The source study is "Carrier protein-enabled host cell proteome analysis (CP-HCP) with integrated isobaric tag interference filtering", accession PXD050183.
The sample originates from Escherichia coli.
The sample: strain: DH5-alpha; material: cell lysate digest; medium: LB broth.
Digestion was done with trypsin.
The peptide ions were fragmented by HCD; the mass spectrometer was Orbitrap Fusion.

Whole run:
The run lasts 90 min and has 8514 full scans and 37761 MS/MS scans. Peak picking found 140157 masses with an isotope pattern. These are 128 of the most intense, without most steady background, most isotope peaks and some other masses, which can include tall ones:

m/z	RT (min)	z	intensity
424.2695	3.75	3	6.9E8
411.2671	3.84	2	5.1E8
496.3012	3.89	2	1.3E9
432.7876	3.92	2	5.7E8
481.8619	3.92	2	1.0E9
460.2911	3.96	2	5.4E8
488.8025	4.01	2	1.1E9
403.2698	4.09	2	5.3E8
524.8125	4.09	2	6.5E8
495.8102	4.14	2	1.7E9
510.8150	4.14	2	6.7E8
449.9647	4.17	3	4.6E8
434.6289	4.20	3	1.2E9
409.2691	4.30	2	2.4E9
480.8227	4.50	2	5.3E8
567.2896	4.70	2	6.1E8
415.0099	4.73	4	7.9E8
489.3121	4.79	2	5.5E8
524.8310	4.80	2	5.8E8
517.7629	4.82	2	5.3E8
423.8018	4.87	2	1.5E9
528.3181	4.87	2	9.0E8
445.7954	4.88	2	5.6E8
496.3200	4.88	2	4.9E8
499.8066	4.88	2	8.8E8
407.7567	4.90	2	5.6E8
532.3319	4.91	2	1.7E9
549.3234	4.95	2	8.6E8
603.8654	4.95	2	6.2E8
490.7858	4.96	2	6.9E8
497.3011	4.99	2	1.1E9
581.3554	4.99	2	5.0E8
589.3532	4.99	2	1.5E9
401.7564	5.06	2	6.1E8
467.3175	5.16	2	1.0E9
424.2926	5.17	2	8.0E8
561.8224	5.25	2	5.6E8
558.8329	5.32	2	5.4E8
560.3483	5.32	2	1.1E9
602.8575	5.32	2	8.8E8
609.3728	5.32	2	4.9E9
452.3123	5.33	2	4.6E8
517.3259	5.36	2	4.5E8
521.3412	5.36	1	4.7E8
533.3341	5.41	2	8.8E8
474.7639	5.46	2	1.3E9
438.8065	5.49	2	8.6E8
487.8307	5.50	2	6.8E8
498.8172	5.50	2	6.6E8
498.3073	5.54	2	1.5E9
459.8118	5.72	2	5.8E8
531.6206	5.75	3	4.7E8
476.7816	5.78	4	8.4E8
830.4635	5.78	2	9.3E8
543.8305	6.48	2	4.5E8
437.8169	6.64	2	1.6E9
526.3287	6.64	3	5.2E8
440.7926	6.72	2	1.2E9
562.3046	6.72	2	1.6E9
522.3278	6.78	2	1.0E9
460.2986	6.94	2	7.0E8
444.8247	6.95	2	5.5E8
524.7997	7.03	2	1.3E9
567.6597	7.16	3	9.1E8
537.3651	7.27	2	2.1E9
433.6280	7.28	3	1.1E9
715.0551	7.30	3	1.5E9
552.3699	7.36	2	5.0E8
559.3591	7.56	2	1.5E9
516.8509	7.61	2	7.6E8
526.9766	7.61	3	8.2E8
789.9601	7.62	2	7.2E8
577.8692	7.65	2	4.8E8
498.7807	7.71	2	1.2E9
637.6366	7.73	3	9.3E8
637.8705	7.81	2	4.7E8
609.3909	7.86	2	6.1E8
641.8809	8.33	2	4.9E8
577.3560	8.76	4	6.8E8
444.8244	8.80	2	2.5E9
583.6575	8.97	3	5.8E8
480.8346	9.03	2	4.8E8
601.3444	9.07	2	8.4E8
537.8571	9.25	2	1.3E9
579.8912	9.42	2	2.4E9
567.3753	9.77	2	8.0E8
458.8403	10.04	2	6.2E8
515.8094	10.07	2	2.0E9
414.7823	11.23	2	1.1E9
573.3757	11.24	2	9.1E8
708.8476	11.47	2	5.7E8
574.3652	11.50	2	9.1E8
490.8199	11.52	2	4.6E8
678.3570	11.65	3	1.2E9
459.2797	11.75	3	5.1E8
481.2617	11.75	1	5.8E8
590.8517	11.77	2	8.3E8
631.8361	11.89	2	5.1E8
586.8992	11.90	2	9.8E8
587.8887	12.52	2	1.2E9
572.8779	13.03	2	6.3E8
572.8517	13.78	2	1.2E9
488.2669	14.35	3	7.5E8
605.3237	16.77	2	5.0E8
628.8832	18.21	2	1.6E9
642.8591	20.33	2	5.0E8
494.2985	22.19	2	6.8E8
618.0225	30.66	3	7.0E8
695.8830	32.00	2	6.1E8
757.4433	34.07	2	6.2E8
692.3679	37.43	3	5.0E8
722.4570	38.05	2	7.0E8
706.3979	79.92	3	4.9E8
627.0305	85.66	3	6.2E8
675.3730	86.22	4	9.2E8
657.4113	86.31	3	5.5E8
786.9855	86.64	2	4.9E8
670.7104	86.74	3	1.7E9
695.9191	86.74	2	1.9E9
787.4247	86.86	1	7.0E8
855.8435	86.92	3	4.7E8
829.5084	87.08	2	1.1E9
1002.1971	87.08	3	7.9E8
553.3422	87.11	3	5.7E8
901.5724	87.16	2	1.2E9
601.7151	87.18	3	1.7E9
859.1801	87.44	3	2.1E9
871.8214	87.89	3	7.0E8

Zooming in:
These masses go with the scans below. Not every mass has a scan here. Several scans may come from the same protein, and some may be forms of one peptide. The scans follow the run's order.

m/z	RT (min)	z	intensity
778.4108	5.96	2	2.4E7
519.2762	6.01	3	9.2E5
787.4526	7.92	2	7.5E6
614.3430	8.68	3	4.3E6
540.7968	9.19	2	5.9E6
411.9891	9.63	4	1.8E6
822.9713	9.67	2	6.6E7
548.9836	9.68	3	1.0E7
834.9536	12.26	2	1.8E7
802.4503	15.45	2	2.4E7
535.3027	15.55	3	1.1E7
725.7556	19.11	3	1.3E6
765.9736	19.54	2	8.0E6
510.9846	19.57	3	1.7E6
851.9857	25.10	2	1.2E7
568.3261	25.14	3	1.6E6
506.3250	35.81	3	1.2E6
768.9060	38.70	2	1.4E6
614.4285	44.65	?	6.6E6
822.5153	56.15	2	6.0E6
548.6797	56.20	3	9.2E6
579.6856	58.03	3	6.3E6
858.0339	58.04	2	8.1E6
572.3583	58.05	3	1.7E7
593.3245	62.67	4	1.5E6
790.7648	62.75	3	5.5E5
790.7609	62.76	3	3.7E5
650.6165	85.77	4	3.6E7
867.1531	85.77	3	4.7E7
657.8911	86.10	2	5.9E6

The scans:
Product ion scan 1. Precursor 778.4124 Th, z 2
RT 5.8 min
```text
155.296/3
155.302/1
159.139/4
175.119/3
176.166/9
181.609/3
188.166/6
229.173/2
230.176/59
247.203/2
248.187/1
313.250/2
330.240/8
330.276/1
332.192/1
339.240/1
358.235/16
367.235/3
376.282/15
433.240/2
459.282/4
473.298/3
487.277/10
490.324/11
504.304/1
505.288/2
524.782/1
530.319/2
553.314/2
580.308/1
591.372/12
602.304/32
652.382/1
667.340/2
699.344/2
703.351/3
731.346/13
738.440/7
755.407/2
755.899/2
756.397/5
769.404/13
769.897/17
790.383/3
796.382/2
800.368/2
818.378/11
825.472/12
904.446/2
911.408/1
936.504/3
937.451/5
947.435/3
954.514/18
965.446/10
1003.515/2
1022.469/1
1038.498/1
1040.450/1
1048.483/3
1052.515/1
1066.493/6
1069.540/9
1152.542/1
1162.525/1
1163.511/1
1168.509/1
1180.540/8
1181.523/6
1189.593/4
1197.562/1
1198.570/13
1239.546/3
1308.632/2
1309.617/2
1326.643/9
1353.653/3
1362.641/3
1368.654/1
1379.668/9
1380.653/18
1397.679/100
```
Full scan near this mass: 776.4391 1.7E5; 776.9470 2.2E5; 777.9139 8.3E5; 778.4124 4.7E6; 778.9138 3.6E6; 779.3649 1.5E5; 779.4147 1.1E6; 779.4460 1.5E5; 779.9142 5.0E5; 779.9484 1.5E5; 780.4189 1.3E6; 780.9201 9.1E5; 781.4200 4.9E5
Leading candidate: [+229.1629]-QEDESFTNK[+229.1629] [99%]
Fragment assignments: 376.282 y(1), 490.324 y(2), 591.372 y(3), 738.440 y(4), 825.472 y(5), 954.514 y(6), 1069.540 y(7), 1198.570 y(8), 358.235 b(1), 487.277 b(2), 602.304 b(3), 731.346 b(4), 818.378 b(5), 965.446 b(6), 1066.493 b(7), 1180.540 b(8), 473.298 y(2)-NH3, 936.504 y(6)-H2O, 1052.515 y(7)-NH3, 800.368 b(5)-H2O, 947.435 b(6)-H2O, 1048.483 b(7)-H2O, 1162.525 b(8)-H2O, 1163.511 b(8)-NH3, 330.240 a(1), 459.282 a(2), 703.351 a(4), 790.383 a(5), 937.451 a(6), 1038.498 a(7), 1152.542 a(8), 769.404 prec-H2O++, 769.897 prec-NH3++

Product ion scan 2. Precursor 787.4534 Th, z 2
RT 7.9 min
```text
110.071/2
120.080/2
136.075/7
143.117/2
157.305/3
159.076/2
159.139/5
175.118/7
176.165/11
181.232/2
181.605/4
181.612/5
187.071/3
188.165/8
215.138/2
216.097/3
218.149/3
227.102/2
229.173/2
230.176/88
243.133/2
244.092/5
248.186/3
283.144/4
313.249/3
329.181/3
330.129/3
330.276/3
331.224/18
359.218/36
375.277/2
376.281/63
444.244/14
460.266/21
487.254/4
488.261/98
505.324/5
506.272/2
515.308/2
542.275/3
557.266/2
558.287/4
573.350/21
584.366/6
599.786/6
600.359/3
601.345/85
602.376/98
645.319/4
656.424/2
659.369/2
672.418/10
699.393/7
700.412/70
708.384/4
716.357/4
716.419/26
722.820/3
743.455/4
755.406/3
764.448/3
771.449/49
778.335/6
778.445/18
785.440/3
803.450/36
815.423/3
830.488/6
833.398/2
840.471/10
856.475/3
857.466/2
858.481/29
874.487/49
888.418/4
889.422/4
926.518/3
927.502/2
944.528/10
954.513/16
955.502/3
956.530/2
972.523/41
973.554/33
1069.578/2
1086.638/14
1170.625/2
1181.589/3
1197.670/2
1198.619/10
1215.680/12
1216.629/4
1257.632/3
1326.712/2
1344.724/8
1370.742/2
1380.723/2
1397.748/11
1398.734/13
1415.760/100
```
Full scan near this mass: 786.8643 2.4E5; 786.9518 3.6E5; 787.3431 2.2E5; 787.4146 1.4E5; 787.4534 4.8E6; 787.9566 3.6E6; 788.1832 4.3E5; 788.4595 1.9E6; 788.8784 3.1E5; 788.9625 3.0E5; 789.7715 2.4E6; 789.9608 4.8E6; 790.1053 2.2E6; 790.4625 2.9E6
Leading candidate: [+229.1629]-EEIVASNPEK[+229.1629] [99%]
Fragment assignments: 376.281 y(1), 505.324 y(2), 602.376 y(3), 716.419 y(4), 803.450 y(5), 874.487 y(6), 973.554 y(7), 1086.638 y(8), 1215.680 y(9), 359.218 b(1), 488.261 b(2), 601.345 b(3), 700.412 b(4), 771.449 b(5), 858.481 b(6), 972.523 b(7), 1069.578 b(8), 1198.619 b(9), 584.366 y(3)-H2O, 699.393 y(4)-NH3, 785.440 y(5)-H2O, 856.475 y(6)-H2O, 857.466 y(6)-NH3, 956.530 y(7)-NH3, 1197.670 y(9)-H2O, 840.471 b(6)-H2O, 954.513 b(7)-H2O, 955.502 b(7)-NH3, 1181.589 b(9)-NH3, 331.224 a(1), 460.266 a(2), 573.350 a(3), 672.418 a(4), 743.455 a(5), 830.488 a(6), 944.528 a(7), 1170.625 a(9), 778.445 prec-H2O++, 159.076 int(AS), 215.138 int(EI-CO), 227.102 int(PE), 243.133 int(EI)

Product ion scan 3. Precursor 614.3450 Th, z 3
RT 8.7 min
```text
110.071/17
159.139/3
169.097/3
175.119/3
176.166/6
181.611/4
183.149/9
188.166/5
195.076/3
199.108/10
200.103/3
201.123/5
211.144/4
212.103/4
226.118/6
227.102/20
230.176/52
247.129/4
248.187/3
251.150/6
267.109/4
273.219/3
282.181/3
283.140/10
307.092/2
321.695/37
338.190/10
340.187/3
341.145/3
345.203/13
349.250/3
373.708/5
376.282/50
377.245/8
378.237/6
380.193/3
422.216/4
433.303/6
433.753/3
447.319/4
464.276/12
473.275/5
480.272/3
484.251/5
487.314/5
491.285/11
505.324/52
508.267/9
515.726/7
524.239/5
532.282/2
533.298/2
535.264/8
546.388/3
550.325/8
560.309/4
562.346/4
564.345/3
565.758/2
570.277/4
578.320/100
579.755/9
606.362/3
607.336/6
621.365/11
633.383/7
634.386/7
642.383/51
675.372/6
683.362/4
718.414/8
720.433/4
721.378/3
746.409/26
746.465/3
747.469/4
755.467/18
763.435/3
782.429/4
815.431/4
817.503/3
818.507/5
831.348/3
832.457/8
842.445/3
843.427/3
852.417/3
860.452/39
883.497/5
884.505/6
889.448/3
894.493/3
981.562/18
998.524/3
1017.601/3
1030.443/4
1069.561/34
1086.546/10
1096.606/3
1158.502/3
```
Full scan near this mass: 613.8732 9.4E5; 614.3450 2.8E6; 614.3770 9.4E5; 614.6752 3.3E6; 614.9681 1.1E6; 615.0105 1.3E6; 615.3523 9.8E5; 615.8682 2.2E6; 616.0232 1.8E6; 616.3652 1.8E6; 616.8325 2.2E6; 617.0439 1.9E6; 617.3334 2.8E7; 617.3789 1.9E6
Leading candidate: [+229.1629]-FSNPANPEIHEK[+229.1629] [99%]
Fragment assignments: 376.282 y(1), 505.324 y(2), 642.383 y(3), 321.695 y(3)++, 755.467 y(4), 378.237 y(4)++, 884.505 y(5), 981.562 y(6), 491.285 y(6)++, 377.245 b(1), 464.276 b(2), 578.320 b(3), 675.372 b(4), 746.409 b(5), 860.452 b(6), 1086.546 b(8), 487.314 y(2)-H2O, 433.753 y(5)-H2O++, 560.309 b(3)-H2O, 842.445 b(6)-H2O, 843.427 b(6)-NH3, 349.250 a(1), 550.325 a(3), 718.414 a(5), 832.457 a(6), 169.097 int(PA), 199.108 int(PE-CO), 212.103 int(NP), 227.102 int(PE), 251.150 int(IH), 267.109 int(HE), 283.140 int(NPA), 340.187 int(PEI), 110.071 immonium H

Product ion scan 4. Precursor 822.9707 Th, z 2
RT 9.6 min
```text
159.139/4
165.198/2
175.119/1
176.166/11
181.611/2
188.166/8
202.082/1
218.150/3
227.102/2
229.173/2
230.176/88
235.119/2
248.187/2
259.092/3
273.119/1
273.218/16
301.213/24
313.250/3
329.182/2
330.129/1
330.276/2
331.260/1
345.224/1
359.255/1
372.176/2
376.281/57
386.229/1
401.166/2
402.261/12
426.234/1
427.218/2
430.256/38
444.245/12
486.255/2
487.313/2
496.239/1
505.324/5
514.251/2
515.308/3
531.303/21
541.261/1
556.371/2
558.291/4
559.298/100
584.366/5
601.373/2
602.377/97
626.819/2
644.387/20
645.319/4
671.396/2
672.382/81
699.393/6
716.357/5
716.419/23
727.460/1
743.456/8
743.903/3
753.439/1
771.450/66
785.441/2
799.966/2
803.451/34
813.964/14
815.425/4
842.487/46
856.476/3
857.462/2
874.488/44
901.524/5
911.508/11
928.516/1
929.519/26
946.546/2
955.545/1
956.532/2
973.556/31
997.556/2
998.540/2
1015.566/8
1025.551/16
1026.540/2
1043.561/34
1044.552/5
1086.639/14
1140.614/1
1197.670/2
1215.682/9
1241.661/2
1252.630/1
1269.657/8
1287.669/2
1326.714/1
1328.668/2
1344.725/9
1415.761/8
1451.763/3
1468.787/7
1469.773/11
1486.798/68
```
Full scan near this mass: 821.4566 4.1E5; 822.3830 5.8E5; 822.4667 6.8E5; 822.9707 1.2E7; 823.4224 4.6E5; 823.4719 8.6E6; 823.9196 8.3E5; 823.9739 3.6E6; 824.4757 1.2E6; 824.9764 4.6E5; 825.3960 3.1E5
Compared with scan 2, this peptide measures about 71.03 Da heavier. Shared peaks include scan 2's y(2), y(3), y(4), y(5), y(6), y(7), y(8) and y(9). Shifted by that mass: scan 2's b(1) to 430.256 (b(2) here), b(2) to 559.298 (b(3) here), b(3) to 672.382 (b(4) here), b(4) to 771.450 (b(5) here), b(5) to 842.487 (b(6) here).
Leading candidate: [+229.1629]-AEEIVASNPEK[+229.1629] [99%]
Fragment assignments: 376.281 y(1), 505.324 y(2), 602.377 y(3), 716.419 y(4), 803.451 y(5), 874.488 y(6), 973.556 y(7), 1086.639 y(8), 1215.682 y(9), 1344.725 y(10), 301.213 b(1), 430.256 b(2), 559.298 b(3), 672.382 b(4), 771.450 b(5), 842.487 b(6), 929.519 b(7), 1043.561 b(8), 1140.614 b(9), 1269.657 b(10), 359.255 y(1)-NH3, 487.313 y(2)-H2O, 584.366 y(3)-H2O, 699.393 y(4)-NH3, 785.441 y(5)-H2O, 856.476 y(6)-H2O, 857.462 y(6)-NH3, 955.545 y(7)-H2O, 956.532 y(7)-NH3, 1197.670 y(9)-H2O, 1326.714 y(10)-H2O, 753.439 b(5)-H2O, 911.508 b(7)-H2O, 1025.551 b(8)-H2O, 1026.540 b(8)-NH3, 1252.630 b(10)-NH3, 273.218 a(1), 402.261 a(2), 531.303 a(3), 644.387 a(4), 743.456 a(5), 901.524 a(7), 1015.566 a(8), 1241.661 a(10), 813.964 prec-H2O++, 202.082 int(SN), 227.102 int(PE), 259.092 int(EE), 273.119 int(ASN), 372.176 int(EEI)

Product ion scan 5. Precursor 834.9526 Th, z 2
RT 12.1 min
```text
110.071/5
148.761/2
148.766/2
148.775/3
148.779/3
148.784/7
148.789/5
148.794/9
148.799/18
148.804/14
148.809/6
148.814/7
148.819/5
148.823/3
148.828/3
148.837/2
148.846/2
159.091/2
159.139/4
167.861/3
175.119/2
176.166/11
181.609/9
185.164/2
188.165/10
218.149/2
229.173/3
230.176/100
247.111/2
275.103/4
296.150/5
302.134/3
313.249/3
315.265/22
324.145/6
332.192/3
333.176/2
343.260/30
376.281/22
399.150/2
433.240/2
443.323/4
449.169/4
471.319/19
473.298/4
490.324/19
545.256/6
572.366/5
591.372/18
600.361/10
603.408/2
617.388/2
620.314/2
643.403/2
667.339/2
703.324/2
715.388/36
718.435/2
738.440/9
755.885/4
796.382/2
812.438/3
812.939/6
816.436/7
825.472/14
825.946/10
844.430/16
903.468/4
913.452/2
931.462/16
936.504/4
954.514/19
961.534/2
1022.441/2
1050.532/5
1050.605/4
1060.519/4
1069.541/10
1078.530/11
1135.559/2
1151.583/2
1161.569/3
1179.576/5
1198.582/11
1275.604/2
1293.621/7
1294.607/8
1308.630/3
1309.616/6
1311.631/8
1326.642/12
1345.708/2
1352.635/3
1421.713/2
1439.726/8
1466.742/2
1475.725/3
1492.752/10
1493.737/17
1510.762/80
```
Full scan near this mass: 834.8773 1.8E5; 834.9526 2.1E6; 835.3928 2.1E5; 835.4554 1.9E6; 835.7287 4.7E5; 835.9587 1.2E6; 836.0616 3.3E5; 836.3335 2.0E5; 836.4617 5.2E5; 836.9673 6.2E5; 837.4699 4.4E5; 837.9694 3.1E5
Against scan 1, this peptide measures about 113.08 Da heavier. The peaks in common include that scan's y(1), y(2), y(3), y(4), y(5), y(6), y(7) and y(8). Shifted by that mass: scan 1's b(1) to 471.319 (b(2) here), b(2) to 600.361 (b(3) here), b(3) to 715.388 (b(4) here), b(4) to 844.430 (b(5) here), b(5) to 931.462 (b(6) here).
Leading candidate: [+229.1629]-LQEDESFTNK[+229.1629] [99%]
Fragment assignments: 376.281 y(1), 490.324 y(2), 591.372 y(3), 738.440 y(4), 825.472 y(5), 954.514 y(6), 1069.541 y(7), 1198.582 y(8), 1326.642 y(9), 343.260 b(1), 471.319 b(2), 600.361 b(3), 715.388 b(4), 844.430 b(5), 931.462 b(6), 1078.530 b(7), 1179.576 b(8), 1293.621 b(9), 473.298 y(2)-NH3, 936.504 y(6)-H2O, 1308.630 y(9)-H2O, 1309.616 y(9)-NH3, 913.452 b(6)-H2O, 1060.519 b(7)-H2O, 1161.569 b(8)-H2O, 1275.604 b(9)-H2O, 315.265 a(1), 443.323 a(2), 572.366 a(3), 816.436 a(5), 903.468 a(6), 1050.532 a(7), 1151.583 a(8), 825.946 prec-H2O++

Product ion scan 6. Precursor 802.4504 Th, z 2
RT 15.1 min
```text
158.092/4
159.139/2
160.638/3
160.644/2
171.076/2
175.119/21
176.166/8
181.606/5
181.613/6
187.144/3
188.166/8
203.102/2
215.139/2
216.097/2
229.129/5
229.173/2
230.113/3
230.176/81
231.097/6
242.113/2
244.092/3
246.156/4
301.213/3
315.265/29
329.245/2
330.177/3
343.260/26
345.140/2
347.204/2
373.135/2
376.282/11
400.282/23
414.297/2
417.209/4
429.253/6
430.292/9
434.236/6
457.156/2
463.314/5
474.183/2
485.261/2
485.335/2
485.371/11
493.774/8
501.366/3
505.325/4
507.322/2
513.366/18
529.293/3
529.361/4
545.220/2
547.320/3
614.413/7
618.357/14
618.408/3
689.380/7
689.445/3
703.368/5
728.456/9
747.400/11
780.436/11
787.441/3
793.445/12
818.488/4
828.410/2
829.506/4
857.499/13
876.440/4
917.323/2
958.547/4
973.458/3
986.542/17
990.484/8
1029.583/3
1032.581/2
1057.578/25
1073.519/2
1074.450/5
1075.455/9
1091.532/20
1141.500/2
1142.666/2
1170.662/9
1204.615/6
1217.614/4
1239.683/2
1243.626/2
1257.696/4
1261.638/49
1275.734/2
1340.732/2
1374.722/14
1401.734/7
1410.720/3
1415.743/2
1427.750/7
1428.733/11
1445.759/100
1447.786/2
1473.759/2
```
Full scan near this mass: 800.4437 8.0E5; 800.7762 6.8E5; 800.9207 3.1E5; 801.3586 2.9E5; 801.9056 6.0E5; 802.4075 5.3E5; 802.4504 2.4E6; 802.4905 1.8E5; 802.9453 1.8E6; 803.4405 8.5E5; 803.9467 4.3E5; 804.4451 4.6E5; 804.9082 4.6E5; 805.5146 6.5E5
Leading candidate: [+229.1629]-IGITNEEAISTAR [99%]
Fragment assignments: 175.119 y(1), 246.156 y(2), 347.204 y(3), 434.236 y(4), 547.320 y(5), 618.357 y(6), 747.400 y(7), 876.440 y(8), 990.484 y(9), 1091.532 y(10), 1204.615 y(11), 1261.638 y(12), 400.282 b(2), 513.366 b(3), 614.413 b(4), 728.456 b(5), 857.499 b(6), 986.542 b(7), 1057.578 b(8), 1170.662 b(9), 1257.696 b(10), 158.092 y(1)-NH3, 229.129 y(2)-NH3, 330.177 y(3)-NH3, 417.209 y(4)-NH3, 973.458 y(9)-NH3, 1073.519 y(10)-H2O, 1243.626 y(12)-H2O, 1239.683 b(10)-H2O, 1340.732 b(11)-H2O, 485.371 a(3), 958.547 a(7), 1029.583 a(8), 1142.666 a(9), 793.445 prec-H2O++, 187.144 int(IT-CO), 215.139 int(IT), 216.097 int(TN), 244.092 int(NE), 345.140 int(TNE), 373.135 int(NEE), 474.183 int(TNEE)

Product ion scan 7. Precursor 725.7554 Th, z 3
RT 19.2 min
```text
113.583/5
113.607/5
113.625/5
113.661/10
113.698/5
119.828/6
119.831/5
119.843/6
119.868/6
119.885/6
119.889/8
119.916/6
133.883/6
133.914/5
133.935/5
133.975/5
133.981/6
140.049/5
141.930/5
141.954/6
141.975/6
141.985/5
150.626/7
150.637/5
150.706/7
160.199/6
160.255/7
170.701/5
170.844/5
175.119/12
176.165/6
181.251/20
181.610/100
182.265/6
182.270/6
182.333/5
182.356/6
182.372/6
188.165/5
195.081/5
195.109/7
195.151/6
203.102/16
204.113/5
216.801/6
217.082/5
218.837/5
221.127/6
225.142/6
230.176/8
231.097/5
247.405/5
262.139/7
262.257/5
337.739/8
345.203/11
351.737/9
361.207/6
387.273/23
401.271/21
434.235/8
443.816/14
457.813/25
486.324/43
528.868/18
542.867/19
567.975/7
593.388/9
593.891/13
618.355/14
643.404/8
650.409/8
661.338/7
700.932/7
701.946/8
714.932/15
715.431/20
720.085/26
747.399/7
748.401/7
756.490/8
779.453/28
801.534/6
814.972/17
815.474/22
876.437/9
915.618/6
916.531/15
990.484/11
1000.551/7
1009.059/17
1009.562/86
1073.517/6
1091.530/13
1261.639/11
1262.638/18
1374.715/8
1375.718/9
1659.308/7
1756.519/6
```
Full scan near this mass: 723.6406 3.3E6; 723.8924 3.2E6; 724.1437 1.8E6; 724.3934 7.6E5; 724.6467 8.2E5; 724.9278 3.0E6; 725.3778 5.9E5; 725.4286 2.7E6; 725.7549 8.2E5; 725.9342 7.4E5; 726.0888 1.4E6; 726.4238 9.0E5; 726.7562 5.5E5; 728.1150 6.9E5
Relative to scan 6, the neutral mass is about 571.36 Da heavier. Shared peaks include scan 6's y(1), y(4), y(6), y(7), y(8), y(9), y(10) and y(12).
Leading candidate: [+229.1629]-DK[+229.1629]VIGITNEEAISTAR [99%]
Fragment assignments: 175.119 y(1), 434.235 y(4), 618.355 y(6), 747.399 y(7), 876.437 y(8), 990.484 y(9), 1091.530 y(10), 1261.639 y(12), 1374.715 y(13), 345.203 b(1), 351.737 b(2)++, 801.534 b(3), 401.271 b(3)++, 457.813 b(4)++, 486.324 b(5)++, 542.867 b(6)++, 593.388 b(7)++, 650.409 b(8)++, 714.932 b(9)++, 779.453 b(10)++, 814.972 b(11)++, 1073.517 y(10)-H2O, 720.085 prec-NH3+++, 593.891 b(7)++ 13C, 715.431 b(9)++ 13C, 815.474 b(11)++ 13C, 1375.718 y(13) 13C

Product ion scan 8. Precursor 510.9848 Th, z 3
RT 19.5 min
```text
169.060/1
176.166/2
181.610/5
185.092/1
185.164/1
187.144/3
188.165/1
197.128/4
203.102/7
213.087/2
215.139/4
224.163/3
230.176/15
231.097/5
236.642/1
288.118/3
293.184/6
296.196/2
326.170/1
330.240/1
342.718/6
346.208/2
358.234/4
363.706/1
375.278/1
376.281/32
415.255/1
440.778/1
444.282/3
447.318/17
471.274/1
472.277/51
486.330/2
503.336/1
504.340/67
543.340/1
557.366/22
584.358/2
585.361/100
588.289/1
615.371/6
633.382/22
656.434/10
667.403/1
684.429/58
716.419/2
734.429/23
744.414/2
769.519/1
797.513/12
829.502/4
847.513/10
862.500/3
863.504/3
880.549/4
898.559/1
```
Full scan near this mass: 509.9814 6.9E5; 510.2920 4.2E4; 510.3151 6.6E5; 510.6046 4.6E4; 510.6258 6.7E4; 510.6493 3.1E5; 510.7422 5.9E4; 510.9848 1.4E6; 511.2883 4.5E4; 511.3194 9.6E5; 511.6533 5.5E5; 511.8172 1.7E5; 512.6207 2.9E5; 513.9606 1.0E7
Leading candidate: [+229.1629]-GANLVLTEGAK[+229.1629] [99%]
Fragment assignments: 376.281 y(1), 447.318 y(2), 224.163 y(2)++, 504.340 y(3), 633.382 y(4), 734.429 y(5), 847.513 y(6), 358.234 b(2), 472.277 b(3), 585.361 b(4), 684.429 b(5), 797.513 b(6), 898.559 b(7), 486.330 y(3)-H2O, 615.371 y(4)-H2O, 716.419 y(5)-H2O, 829.502 y(6)-H2O, 415.255 y(6)-H2O++, 667.403 b(5)-NH3, 880.549 b(7)-H2O, 330.240 a(2), 444.282 a(3), 557.366 a(4), 656.434 a(5), 769.519 a(6)

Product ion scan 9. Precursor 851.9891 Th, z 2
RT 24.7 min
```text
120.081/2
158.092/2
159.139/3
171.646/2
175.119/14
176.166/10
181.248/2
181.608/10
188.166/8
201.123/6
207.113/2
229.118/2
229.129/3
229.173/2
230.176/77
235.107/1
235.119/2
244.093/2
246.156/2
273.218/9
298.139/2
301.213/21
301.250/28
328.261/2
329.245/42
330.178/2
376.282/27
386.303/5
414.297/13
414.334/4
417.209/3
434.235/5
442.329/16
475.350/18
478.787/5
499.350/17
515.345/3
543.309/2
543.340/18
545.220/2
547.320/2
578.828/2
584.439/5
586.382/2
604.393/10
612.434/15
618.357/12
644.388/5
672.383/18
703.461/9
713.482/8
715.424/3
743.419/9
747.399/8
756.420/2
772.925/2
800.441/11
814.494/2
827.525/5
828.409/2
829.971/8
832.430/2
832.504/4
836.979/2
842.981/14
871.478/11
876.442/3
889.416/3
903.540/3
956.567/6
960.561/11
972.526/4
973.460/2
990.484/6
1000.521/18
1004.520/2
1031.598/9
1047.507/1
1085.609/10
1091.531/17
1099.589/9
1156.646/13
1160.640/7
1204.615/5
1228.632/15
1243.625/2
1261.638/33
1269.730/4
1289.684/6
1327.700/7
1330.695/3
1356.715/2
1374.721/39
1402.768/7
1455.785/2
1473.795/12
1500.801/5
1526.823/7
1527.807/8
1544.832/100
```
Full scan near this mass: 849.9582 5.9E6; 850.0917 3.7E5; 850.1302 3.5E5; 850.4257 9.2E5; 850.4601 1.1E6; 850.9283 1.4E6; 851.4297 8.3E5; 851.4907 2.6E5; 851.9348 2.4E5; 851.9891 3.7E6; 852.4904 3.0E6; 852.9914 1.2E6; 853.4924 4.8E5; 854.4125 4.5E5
Relative to scan 6, the neutral mass is about 99.08 Da heavier. The peaks in common include that scan's y(5), y(6), y(7), y(8), y(9), y(10), y(11) and y(12). Moved by the same mass: scan 6's b(2) to 499.350 (b(3) here), b(3) to 612.434 (b(4) here), b(4) to 713.482 (b(5) here), b(5) to 827.525 (b(6) here), b(6) to 956.567 (b(7) here).
Leading candidate: [+229.1629]-VIGITNEEAISTAR [99%]
Fragment assignments: 175.119 y(1), 246.156 y(2), 434.235 y(4), 547.320 y(5), 618.357 y(6), 747.399 y(7), 876.442 y(8), 990.484 y(9), 1091.531 y(10), 1204.615 y(11), 1261.638 y(12), 1374.721 y(13), 442.329 b(2), 499.350 b(3), 612.434 b(4), 713.482 b(5), 827.525 b(6), 956.567 b(7), 1085.609 b(8), 1156.646 b(9), 1269.730 b(10), 158.092 y(1)-NH3, 229.129 y(2)-NH3, 330.178 y(3)-NH3, 417.209 y(4)-NH3, 973.460 y(9)-NH3, 1243.625 y(12)-H2O, 1356.715 y(13)-H2O, 414.334 a(2), 842.981 prec-H2O++

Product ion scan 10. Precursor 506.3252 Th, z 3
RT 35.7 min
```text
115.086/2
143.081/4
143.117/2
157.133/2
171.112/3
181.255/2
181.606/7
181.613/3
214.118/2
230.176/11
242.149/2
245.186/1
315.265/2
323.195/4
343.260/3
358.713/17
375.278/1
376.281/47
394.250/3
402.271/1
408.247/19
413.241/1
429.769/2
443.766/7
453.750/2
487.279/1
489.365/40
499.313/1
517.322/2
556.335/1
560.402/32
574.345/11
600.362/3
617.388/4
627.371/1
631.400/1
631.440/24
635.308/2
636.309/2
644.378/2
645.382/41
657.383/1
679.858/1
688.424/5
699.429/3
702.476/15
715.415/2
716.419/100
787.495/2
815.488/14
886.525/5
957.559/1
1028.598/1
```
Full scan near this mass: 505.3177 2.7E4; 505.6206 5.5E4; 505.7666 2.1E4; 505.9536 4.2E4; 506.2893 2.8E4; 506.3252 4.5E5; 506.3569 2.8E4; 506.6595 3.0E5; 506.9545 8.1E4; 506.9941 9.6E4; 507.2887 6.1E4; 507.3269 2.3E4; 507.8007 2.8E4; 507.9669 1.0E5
Leading candidate: [+229.1629]-ISSGAAVAAALK[+229.1629] [99%]
Fragment assignments: 376.281 y(1), 489.365 y(2), 245.186 y(2)++, 560.402 y(3), 631.440 y(4), 702.476 y(5), 343.260 b(1), 517.322 b(3), 574.345 b(4), 645.382 b(5), 716.419 b(6), 815.488 b(7), 886.525 b(8), 957.559 b(9), 1028.598 b(10), 499.313 b(3)-H2O, 556.335 b(4)-H2O, 627.371 b(5)-H2O, 315.265 a(1), 617.388 a(5), 688.424 a(6), 787.495 a(7), 115.086 int(AA-CO), 143.081 int(AA), 143.117 int(AV-CO), 171.112 int(AV)

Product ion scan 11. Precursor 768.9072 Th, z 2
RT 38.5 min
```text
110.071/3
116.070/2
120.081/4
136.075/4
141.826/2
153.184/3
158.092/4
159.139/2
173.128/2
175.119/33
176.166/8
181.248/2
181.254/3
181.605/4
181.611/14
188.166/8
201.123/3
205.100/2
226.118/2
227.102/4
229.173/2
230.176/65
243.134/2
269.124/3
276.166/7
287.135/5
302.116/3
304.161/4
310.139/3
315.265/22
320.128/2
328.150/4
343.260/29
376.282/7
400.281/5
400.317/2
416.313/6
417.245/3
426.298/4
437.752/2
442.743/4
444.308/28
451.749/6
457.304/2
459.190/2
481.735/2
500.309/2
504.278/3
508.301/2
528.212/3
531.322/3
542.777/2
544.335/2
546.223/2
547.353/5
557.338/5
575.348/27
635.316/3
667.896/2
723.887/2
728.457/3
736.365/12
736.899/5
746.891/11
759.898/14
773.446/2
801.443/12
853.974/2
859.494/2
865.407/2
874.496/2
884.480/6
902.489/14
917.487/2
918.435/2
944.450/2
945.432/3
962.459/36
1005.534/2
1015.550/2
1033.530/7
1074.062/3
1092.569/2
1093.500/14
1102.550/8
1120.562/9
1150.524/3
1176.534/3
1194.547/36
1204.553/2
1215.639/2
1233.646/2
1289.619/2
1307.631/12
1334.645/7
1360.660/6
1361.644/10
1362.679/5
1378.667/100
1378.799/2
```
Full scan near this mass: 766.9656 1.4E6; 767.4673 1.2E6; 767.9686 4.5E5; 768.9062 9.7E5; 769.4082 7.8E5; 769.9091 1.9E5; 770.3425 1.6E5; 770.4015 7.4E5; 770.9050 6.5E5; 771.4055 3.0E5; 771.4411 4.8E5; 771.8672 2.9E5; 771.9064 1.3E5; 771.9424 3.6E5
Leading candidate: [+229.1629]-LTMPETMSIER [99%]
Fragment assignments: 175.119 y(1), 304.161 y(2), 417.245 y(3), 504.278 y(4), 635.316 y(5), 736.365 y(6), 865.407 y(7), 962.459 y(8), 481.735 y(8)++, 1093.500 y(9), 1194.547 y(10), 343.260 b(1), 444.308 b(2), 575.348 b(3), 801.443 b(5), 902.489 b(6), 1033.530 b(7), 1120.562 b(8), 1233.646 b(9), 1362.679 b(10), 158.092 y(1)-NH3, 287.135 y(2)-NH3, 944.450 y(8)-H2O, 945.432 y(8)-NH3, 1176.534 y(10)-H2O, 426.298 b(2)-H2O, 557.338 b(3)-H2O, 884.480 b(6)-H2O, 1102.550 b(8)-H2O, 1215.639 b(9)-H2O, 315.265 a(1), 416.313 a(2), 547.353 a(3), 773.446 a(5), 874.496 a(6), 1005.534 a(7), 1092.569 a(8), 759.898 prec-H2O++, 173.128 int(SI-CO), 201.123 int(SI), 227.102 int(PE), 243.134 int(IE), 302.116 int(TMS-H2O), 310.139 int(PET-H2O), 320.128 int(TMS), 328.150 int(PET), 459.190 int(TMPE), 546.223 int(PETMS)

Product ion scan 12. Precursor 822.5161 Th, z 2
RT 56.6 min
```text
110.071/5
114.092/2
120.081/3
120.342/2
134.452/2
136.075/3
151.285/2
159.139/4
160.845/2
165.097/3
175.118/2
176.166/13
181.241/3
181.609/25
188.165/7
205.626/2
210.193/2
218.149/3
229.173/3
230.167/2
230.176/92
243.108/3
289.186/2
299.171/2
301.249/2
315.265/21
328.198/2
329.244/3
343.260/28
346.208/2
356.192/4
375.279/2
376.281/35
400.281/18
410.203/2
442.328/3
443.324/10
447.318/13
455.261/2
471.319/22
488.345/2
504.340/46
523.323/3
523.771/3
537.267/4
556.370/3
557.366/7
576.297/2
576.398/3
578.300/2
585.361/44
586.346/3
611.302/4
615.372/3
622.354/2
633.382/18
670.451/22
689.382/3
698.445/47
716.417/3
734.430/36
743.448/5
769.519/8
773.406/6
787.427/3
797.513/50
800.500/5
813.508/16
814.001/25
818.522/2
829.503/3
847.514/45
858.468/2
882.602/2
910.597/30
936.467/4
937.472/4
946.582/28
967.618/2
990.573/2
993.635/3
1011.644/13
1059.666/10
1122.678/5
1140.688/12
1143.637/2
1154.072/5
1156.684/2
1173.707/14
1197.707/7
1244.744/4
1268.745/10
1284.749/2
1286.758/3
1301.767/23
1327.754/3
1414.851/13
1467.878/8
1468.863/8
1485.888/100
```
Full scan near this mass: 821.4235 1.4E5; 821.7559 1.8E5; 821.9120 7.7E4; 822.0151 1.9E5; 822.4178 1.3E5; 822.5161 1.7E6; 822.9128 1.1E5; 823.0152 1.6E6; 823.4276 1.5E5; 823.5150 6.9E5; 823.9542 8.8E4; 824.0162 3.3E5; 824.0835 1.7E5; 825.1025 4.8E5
Against scan 8, this peptide measures about 113.09 Da heavier. Recurring here: scan 8's y(1), y(2), y(3), y(4), y(5) and y(6). Shifted by that mass: that scan's b(2) to 471.319 (b(3) here), b(3) to 585.361 (b(4) here), b(4) to 698.445 (b(5) here), b(5) to 797.513 (b(6) here), b(6) to 910.597 (b(7) here).
Leading candidate: [+229.1629]-LGANLVLTEGAK[+229.1629] [99%]
Fragment assignments: 376.281 y(1), 447.318 y(2), 504.340 y(3), 633.382 y(4), 734.430 y(5), 847.514 y(6), 946.582 y(7), 1059.666 y(8), 1173.707 y(9), 1244.744 y(10), 1301.767 y(11), 343.260 b(1), 400.281 b(2), 471.319 b(3), 585.361 b(4), 698.445 b(5), 797.513 b(6), 910.597 b(7), 1011.644 b(8), 1140.688 b(9), 1197.707 b(10), 1268.745 b(11), 615.372 y(4)-H2O, 716.417 y(5)-H2O, 829.503 y(6)-H2O, 1156.684 y(9)-NH3, 1284.749 y(11)-NH3, 993.635 b(8)-H2O, 1122.678 b(9)-H2O, 315.265 a(1), 443.324 a(3), 557.366 a(4), 670.451 a(5), 769.519 a(6), 882.602 a(7), 813.508 prec-H2O++, 814.001 prec-NH3++, 243.108 int(GAN), 299.171 int(ANL)

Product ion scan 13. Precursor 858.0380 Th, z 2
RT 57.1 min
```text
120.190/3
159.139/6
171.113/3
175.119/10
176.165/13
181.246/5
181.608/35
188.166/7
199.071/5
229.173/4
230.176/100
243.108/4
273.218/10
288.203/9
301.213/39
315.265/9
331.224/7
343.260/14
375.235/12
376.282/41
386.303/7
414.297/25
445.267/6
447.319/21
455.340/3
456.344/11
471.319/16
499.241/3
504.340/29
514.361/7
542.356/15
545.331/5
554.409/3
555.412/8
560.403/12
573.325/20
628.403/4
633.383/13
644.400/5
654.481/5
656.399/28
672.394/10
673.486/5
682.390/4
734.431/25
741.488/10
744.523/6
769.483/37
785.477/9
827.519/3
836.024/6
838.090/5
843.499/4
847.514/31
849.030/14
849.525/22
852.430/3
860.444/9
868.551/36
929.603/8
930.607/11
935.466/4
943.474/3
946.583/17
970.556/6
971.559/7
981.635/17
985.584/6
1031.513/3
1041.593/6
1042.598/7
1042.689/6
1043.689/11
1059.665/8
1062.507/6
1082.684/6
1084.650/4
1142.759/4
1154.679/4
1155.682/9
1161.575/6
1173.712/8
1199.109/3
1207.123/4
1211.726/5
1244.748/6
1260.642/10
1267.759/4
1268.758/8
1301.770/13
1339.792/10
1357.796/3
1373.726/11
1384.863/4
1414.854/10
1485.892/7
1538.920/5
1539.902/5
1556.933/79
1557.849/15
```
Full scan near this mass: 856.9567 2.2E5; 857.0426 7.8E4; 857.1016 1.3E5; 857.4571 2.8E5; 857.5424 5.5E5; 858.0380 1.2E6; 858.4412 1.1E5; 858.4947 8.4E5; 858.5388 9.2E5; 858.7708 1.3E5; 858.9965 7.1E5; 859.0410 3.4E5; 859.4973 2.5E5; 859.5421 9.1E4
Relative to scan 12, this peptide measures about 71.04 Da heavier. The peaks in common include scan 12's y(4), y(5), y(6), y(7), y(8), y(9), y(10) and y(11). Shifted by that mass: that scan's b(1) to 414.297 (b(2) here), b(2) to 471.319 (b(3) here), b(3) to 542.356 (b(4) here), b(4) to 656.399 (b(5) here), b(5) to 769.483 (b(6) here).
Leading candidate: [+229.1629]-ALGANLVLTEGAK[+229.1629] [99%]
Fragment assignments: 376.282 y(1), 447.319 y(2), 504.340 y(3), 633.383 y(4), 734.431 y(5), 847.514 y(6), 946.583 y(7), 1059.665 y(8), 1173.712 y(9), 1244.748 y(10), 1301.770 y(11), 1414.854 y(12), 301.213 b(1), 414.297 b(2), 471.319 b(3), 542.356 b(4), 656.399 b(5), 769.483 b(6), 868.551 b(7), 981.635 b(8), 1082.684 b(9), 1211.726 b(10), 1268.758 b(11), 1339.792 b(12), 273.218 a(1), 386.303 a(2), 514.361 a(4), 628.403 a(5), 741.488 a(6), 849.030 prec-H2O++, 849.525 prec-NH3++, 171.113 int(LG)

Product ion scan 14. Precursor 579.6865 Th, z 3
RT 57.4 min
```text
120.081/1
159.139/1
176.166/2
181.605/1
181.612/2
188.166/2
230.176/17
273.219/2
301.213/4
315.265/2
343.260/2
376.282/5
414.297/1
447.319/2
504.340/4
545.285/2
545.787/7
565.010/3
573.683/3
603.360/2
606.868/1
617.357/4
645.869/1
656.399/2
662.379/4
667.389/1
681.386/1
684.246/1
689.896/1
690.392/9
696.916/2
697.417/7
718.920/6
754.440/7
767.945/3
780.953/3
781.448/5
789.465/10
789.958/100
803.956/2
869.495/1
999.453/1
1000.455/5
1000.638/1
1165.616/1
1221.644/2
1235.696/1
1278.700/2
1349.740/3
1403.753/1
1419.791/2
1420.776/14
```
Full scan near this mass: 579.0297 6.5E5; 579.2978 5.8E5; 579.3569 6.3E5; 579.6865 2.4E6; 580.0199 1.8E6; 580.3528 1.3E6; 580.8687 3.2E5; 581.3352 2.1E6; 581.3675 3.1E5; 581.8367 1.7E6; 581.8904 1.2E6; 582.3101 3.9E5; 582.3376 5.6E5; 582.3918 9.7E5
Leading candidate: [+229.1629]-ALGANLVLTEGAK[+229.1629] with a sodium ion in place of a proton (+21.982 Da) (unlocalised) [40%]
Fragment assignments: 376.282 y(1), 447.319 y(2), 504.340 y(3), 869.495 y(6), 662.379 y(11)++, 718.920 y(12)++, 301.213 b(1), 414.297 b(2), 656.399 b(5), 1419.791 y(12)-NH3, 273.219 a(1), 573.683 prec-H2O+++

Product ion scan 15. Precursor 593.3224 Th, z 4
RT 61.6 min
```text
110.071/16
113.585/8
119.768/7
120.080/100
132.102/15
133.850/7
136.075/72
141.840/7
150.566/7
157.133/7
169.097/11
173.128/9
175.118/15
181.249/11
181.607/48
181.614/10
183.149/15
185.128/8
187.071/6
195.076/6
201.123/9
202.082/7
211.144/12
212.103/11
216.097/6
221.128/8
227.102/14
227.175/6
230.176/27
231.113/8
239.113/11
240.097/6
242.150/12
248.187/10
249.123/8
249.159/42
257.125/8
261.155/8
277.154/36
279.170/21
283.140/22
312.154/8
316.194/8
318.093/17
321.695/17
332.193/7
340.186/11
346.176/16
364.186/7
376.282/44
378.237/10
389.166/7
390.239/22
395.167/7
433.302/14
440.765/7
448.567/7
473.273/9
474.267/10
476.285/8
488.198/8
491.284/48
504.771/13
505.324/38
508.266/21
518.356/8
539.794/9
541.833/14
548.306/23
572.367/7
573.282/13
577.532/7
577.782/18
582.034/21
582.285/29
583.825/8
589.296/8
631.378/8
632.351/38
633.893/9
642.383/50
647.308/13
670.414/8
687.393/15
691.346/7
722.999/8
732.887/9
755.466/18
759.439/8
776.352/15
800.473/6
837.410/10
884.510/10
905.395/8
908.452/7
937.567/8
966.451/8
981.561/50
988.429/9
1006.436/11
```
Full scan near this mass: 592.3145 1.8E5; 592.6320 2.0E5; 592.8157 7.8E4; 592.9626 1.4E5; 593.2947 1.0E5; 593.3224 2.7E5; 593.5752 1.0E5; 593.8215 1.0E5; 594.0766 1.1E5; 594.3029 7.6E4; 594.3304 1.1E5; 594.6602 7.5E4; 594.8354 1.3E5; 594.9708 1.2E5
Compared with scan 3, the neutral mass is about 529.25 Da heavier. Recurring here: scan 3's y(2), y(3), y(3)++, y(4), y(4)++, y(5), y(6) and y(6)++.
Leading candidate: YLLLQQFSNPANPEIHEK[+229.1629] [99%]
Fragment assignments: 376.282 y(1), 505.324 y(2), 642.383 y(3), 321.695 y(3)++, 755.466 y(4), 378.237 y(4)++, 884.510 y(5), 981.561 y(6), 491.284 y(6)++, 548.306 y(7)++, 583.825 y(8)++, 632.351 y(9)++, 732.887 y(11)++, 277.154 b(2), 390.239 b(3), 631.378 b(5), 759.439 b(6), 539.794 y(7)-NH3++, 249.159 a(2), 169.097 int(PA), 202.082 int(SN), 212.103 int(NP), 227.102 int(PE), 227.175 int(LL), 242.150 int(LQ), 257.125 int(QQ), 283.140 int(NPA), 340.186 int(PEI), 110.071 immonium H, 120.080 immonium F, 136.075 immonium Y

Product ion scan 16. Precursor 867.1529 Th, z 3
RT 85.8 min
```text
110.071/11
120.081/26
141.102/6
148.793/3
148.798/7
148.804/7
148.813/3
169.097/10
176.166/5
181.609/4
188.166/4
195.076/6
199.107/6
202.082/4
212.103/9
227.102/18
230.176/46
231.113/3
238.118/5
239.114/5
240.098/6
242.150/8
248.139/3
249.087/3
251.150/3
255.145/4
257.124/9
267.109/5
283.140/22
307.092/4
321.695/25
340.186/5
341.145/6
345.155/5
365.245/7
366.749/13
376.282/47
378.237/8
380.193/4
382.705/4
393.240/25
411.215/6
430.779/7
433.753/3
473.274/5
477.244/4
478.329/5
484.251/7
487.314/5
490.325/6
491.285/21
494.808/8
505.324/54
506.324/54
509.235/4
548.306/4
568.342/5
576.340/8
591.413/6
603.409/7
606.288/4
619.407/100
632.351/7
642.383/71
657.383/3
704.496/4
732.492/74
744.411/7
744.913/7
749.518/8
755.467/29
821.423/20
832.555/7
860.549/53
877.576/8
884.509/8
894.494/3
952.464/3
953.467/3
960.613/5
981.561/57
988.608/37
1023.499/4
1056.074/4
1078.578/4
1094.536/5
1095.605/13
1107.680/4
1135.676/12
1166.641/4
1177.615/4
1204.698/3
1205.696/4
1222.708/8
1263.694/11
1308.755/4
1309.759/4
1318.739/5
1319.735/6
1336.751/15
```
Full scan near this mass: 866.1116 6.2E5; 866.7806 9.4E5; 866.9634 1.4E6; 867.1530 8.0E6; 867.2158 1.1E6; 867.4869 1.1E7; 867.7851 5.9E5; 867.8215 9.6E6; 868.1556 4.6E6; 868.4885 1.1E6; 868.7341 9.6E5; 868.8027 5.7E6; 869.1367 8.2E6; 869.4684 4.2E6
Relative to scan 15, this peptide measures about 229.18 Da heavier. Shared peaks include that scan's y(3)++, y(4), y(4)++, y(5), y(6), y(6)++, y(7)++ and y(9)++. Shifted by that mass: that scan's b(2) to 506.324, b(3) to 619.407, b(5) to 860.549, b(6) to 988.608.
Leading candidate: [+229.1629]-YLLLQQFSNPANPEIHEK[+229.1629] [99%]
Fragment assignments: 376.282 y(1), 505.324 y(2), 642.383 y(3), 321.695 y(3)++, 755.467 y(4), 378.237 y(4)++, 884.509 y(5), 981.561 y(6), 491.285 y(6)++, 1095.605 y(7), 548.306 y(7)++, 1166.641 y(8), 1263.694 y(9), 632.351 y(9)++, 393.240 b(1), 506.324 b(2), 619.407 b(3), 732.492 b(4), 860.549 b(5), 988.608 b(6), 1135.676 b(7), 1222.708 b(8), 1336.751 b(9), 487.314 y(2)-H2O, 433.753 y(5)-H2O++, 1078.578 y(7)-NH3, 1204.698 b(8)-H2O, 1205.696 b(8)-NH3, 1318.739 b(9)-H2O, 1319.735 b(9)-NH3, 365.245 a(1), 478.329 a(2), 591.413 a(3), 704.496 a(4), 832.555 a(5), 960.613 a(6), 1107.680 a(7), 1308.755 a(9), 141.102 int(PA-CO), 169.097 int(PA), 199.107 int(PE-CO), 202.082 int(SN), 212.103 int(NP), 227.102 int(PE), 239.114 int(HE-CO), 242.150 int(LQ), 251.150 int(IH), 257.124 int(QQ), 267.109 int(HE), 283.140 int(NPA), 340.186 int(PEI), 341.145 int(NPE), 380.193 int(EIH), 509.235 int(EIHE), 606.288 int(PEIHE), 110.071 immonium H, 120.081 immonium F, 1309.759 a(9) 13C

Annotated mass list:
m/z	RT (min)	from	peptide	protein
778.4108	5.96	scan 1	[+229.1629]-QEDESFTNK[+229.1629]	cysK
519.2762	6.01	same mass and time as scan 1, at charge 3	[+229.1629]-QEDESFTNK[+229.1629]	cysK
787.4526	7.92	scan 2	[+229.1629]-EEIVASNPEK[+229.1629]	cysK
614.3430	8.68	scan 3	[+229.1629]-FSNPANPEIHEK[+229.1629]	cysK
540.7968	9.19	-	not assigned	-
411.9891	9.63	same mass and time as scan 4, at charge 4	[+229.1629]-AEEIVASNPEK[+229.1629]	cysK
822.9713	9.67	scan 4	[+229.1629]-AEEIVASNPEK[+229.1629]	cysK
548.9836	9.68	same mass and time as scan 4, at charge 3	[+229.1629]-AEEIVASNPEK[+229.1629]	cysK
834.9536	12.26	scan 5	[+229.1629]-LQEDESFTNK[+229.1629]	cysK
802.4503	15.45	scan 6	[+229.1629]-IGITNEEAISTAR	cysK
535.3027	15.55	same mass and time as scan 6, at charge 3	[+229.1629]-IGITNEEAISTAR	cysK
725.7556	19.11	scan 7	[+229.1629]-DK[+229.1629]VIGITNEEAISTAR	cysK
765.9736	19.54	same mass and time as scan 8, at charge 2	[+229.1629]-GANLVLTEGAK[+229.1629]	cysK
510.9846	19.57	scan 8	[+229.1629]-GANLVLTEGAK[+229.1629]	cysK
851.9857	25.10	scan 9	[+229.1629]-VIGITNEEAISTAR	cysK
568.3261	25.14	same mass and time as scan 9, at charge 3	[+229.1629]-VIGITNEEAISTAR	cysK
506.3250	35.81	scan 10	[+229.1629]-ISSGAAVAAALK[+229.1629]	cysK
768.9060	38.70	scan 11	[+229.1629]-LTMPETMSIER	cysK
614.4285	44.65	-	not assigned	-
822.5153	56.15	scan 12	[+229.1629]-LGANLVLTEGAK[+229.1629]	cysK
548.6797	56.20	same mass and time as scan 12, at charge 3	[+229.1629]-LGANLVLTEGAK[+229.1629]	cysK
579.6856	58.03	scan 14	[+229.1629]-ALGANLVLTEGAK[+229.1629] plus a sodium ion in place of a proton (+21.982 Da), site not determined (only a guess)	cysK, if the peptide is right
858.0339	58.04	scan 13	[+229.1629]-ALGANLVLTEGAK[+229.1629]	cysK
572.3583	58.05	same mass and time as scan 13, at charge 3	[+229.1629]-ALGANLVLTEGAK[+229.1629]	cysK
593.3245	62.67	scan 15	YLLLQQFSNPANPEIHEK[+229.1629]	cysK
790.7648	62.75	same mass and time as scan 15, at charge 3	YLLLQQFSNPANPEIHEK[+229.1629]	cysK
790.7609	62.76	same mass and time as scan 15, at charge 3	YLLLQQFSNPANPEIHEK[+229.1629]	cysK
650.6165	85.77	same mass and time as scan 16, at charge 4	[+229.1629]-YLLLQQFSNPANPEIHEK[+229.1629]	cysK
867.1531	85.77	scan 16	[+229.1629]-YLLLQQFSNPANPEIHEK[+229.1629]	cysK
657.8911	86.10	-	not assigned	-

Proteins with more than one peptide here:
- Scans 1, 2, 3, 4, 5, 6, 7, 8, 9, 10, 11, 12, 13, 15 and 16: 14 peptides of Cysteine synthase A (cysK, P0ABK6). These scans cover residues 90-100, 106-118, 127-155, 245-260 and 272-293 of its 323 residues. Scan 14 may belong here too.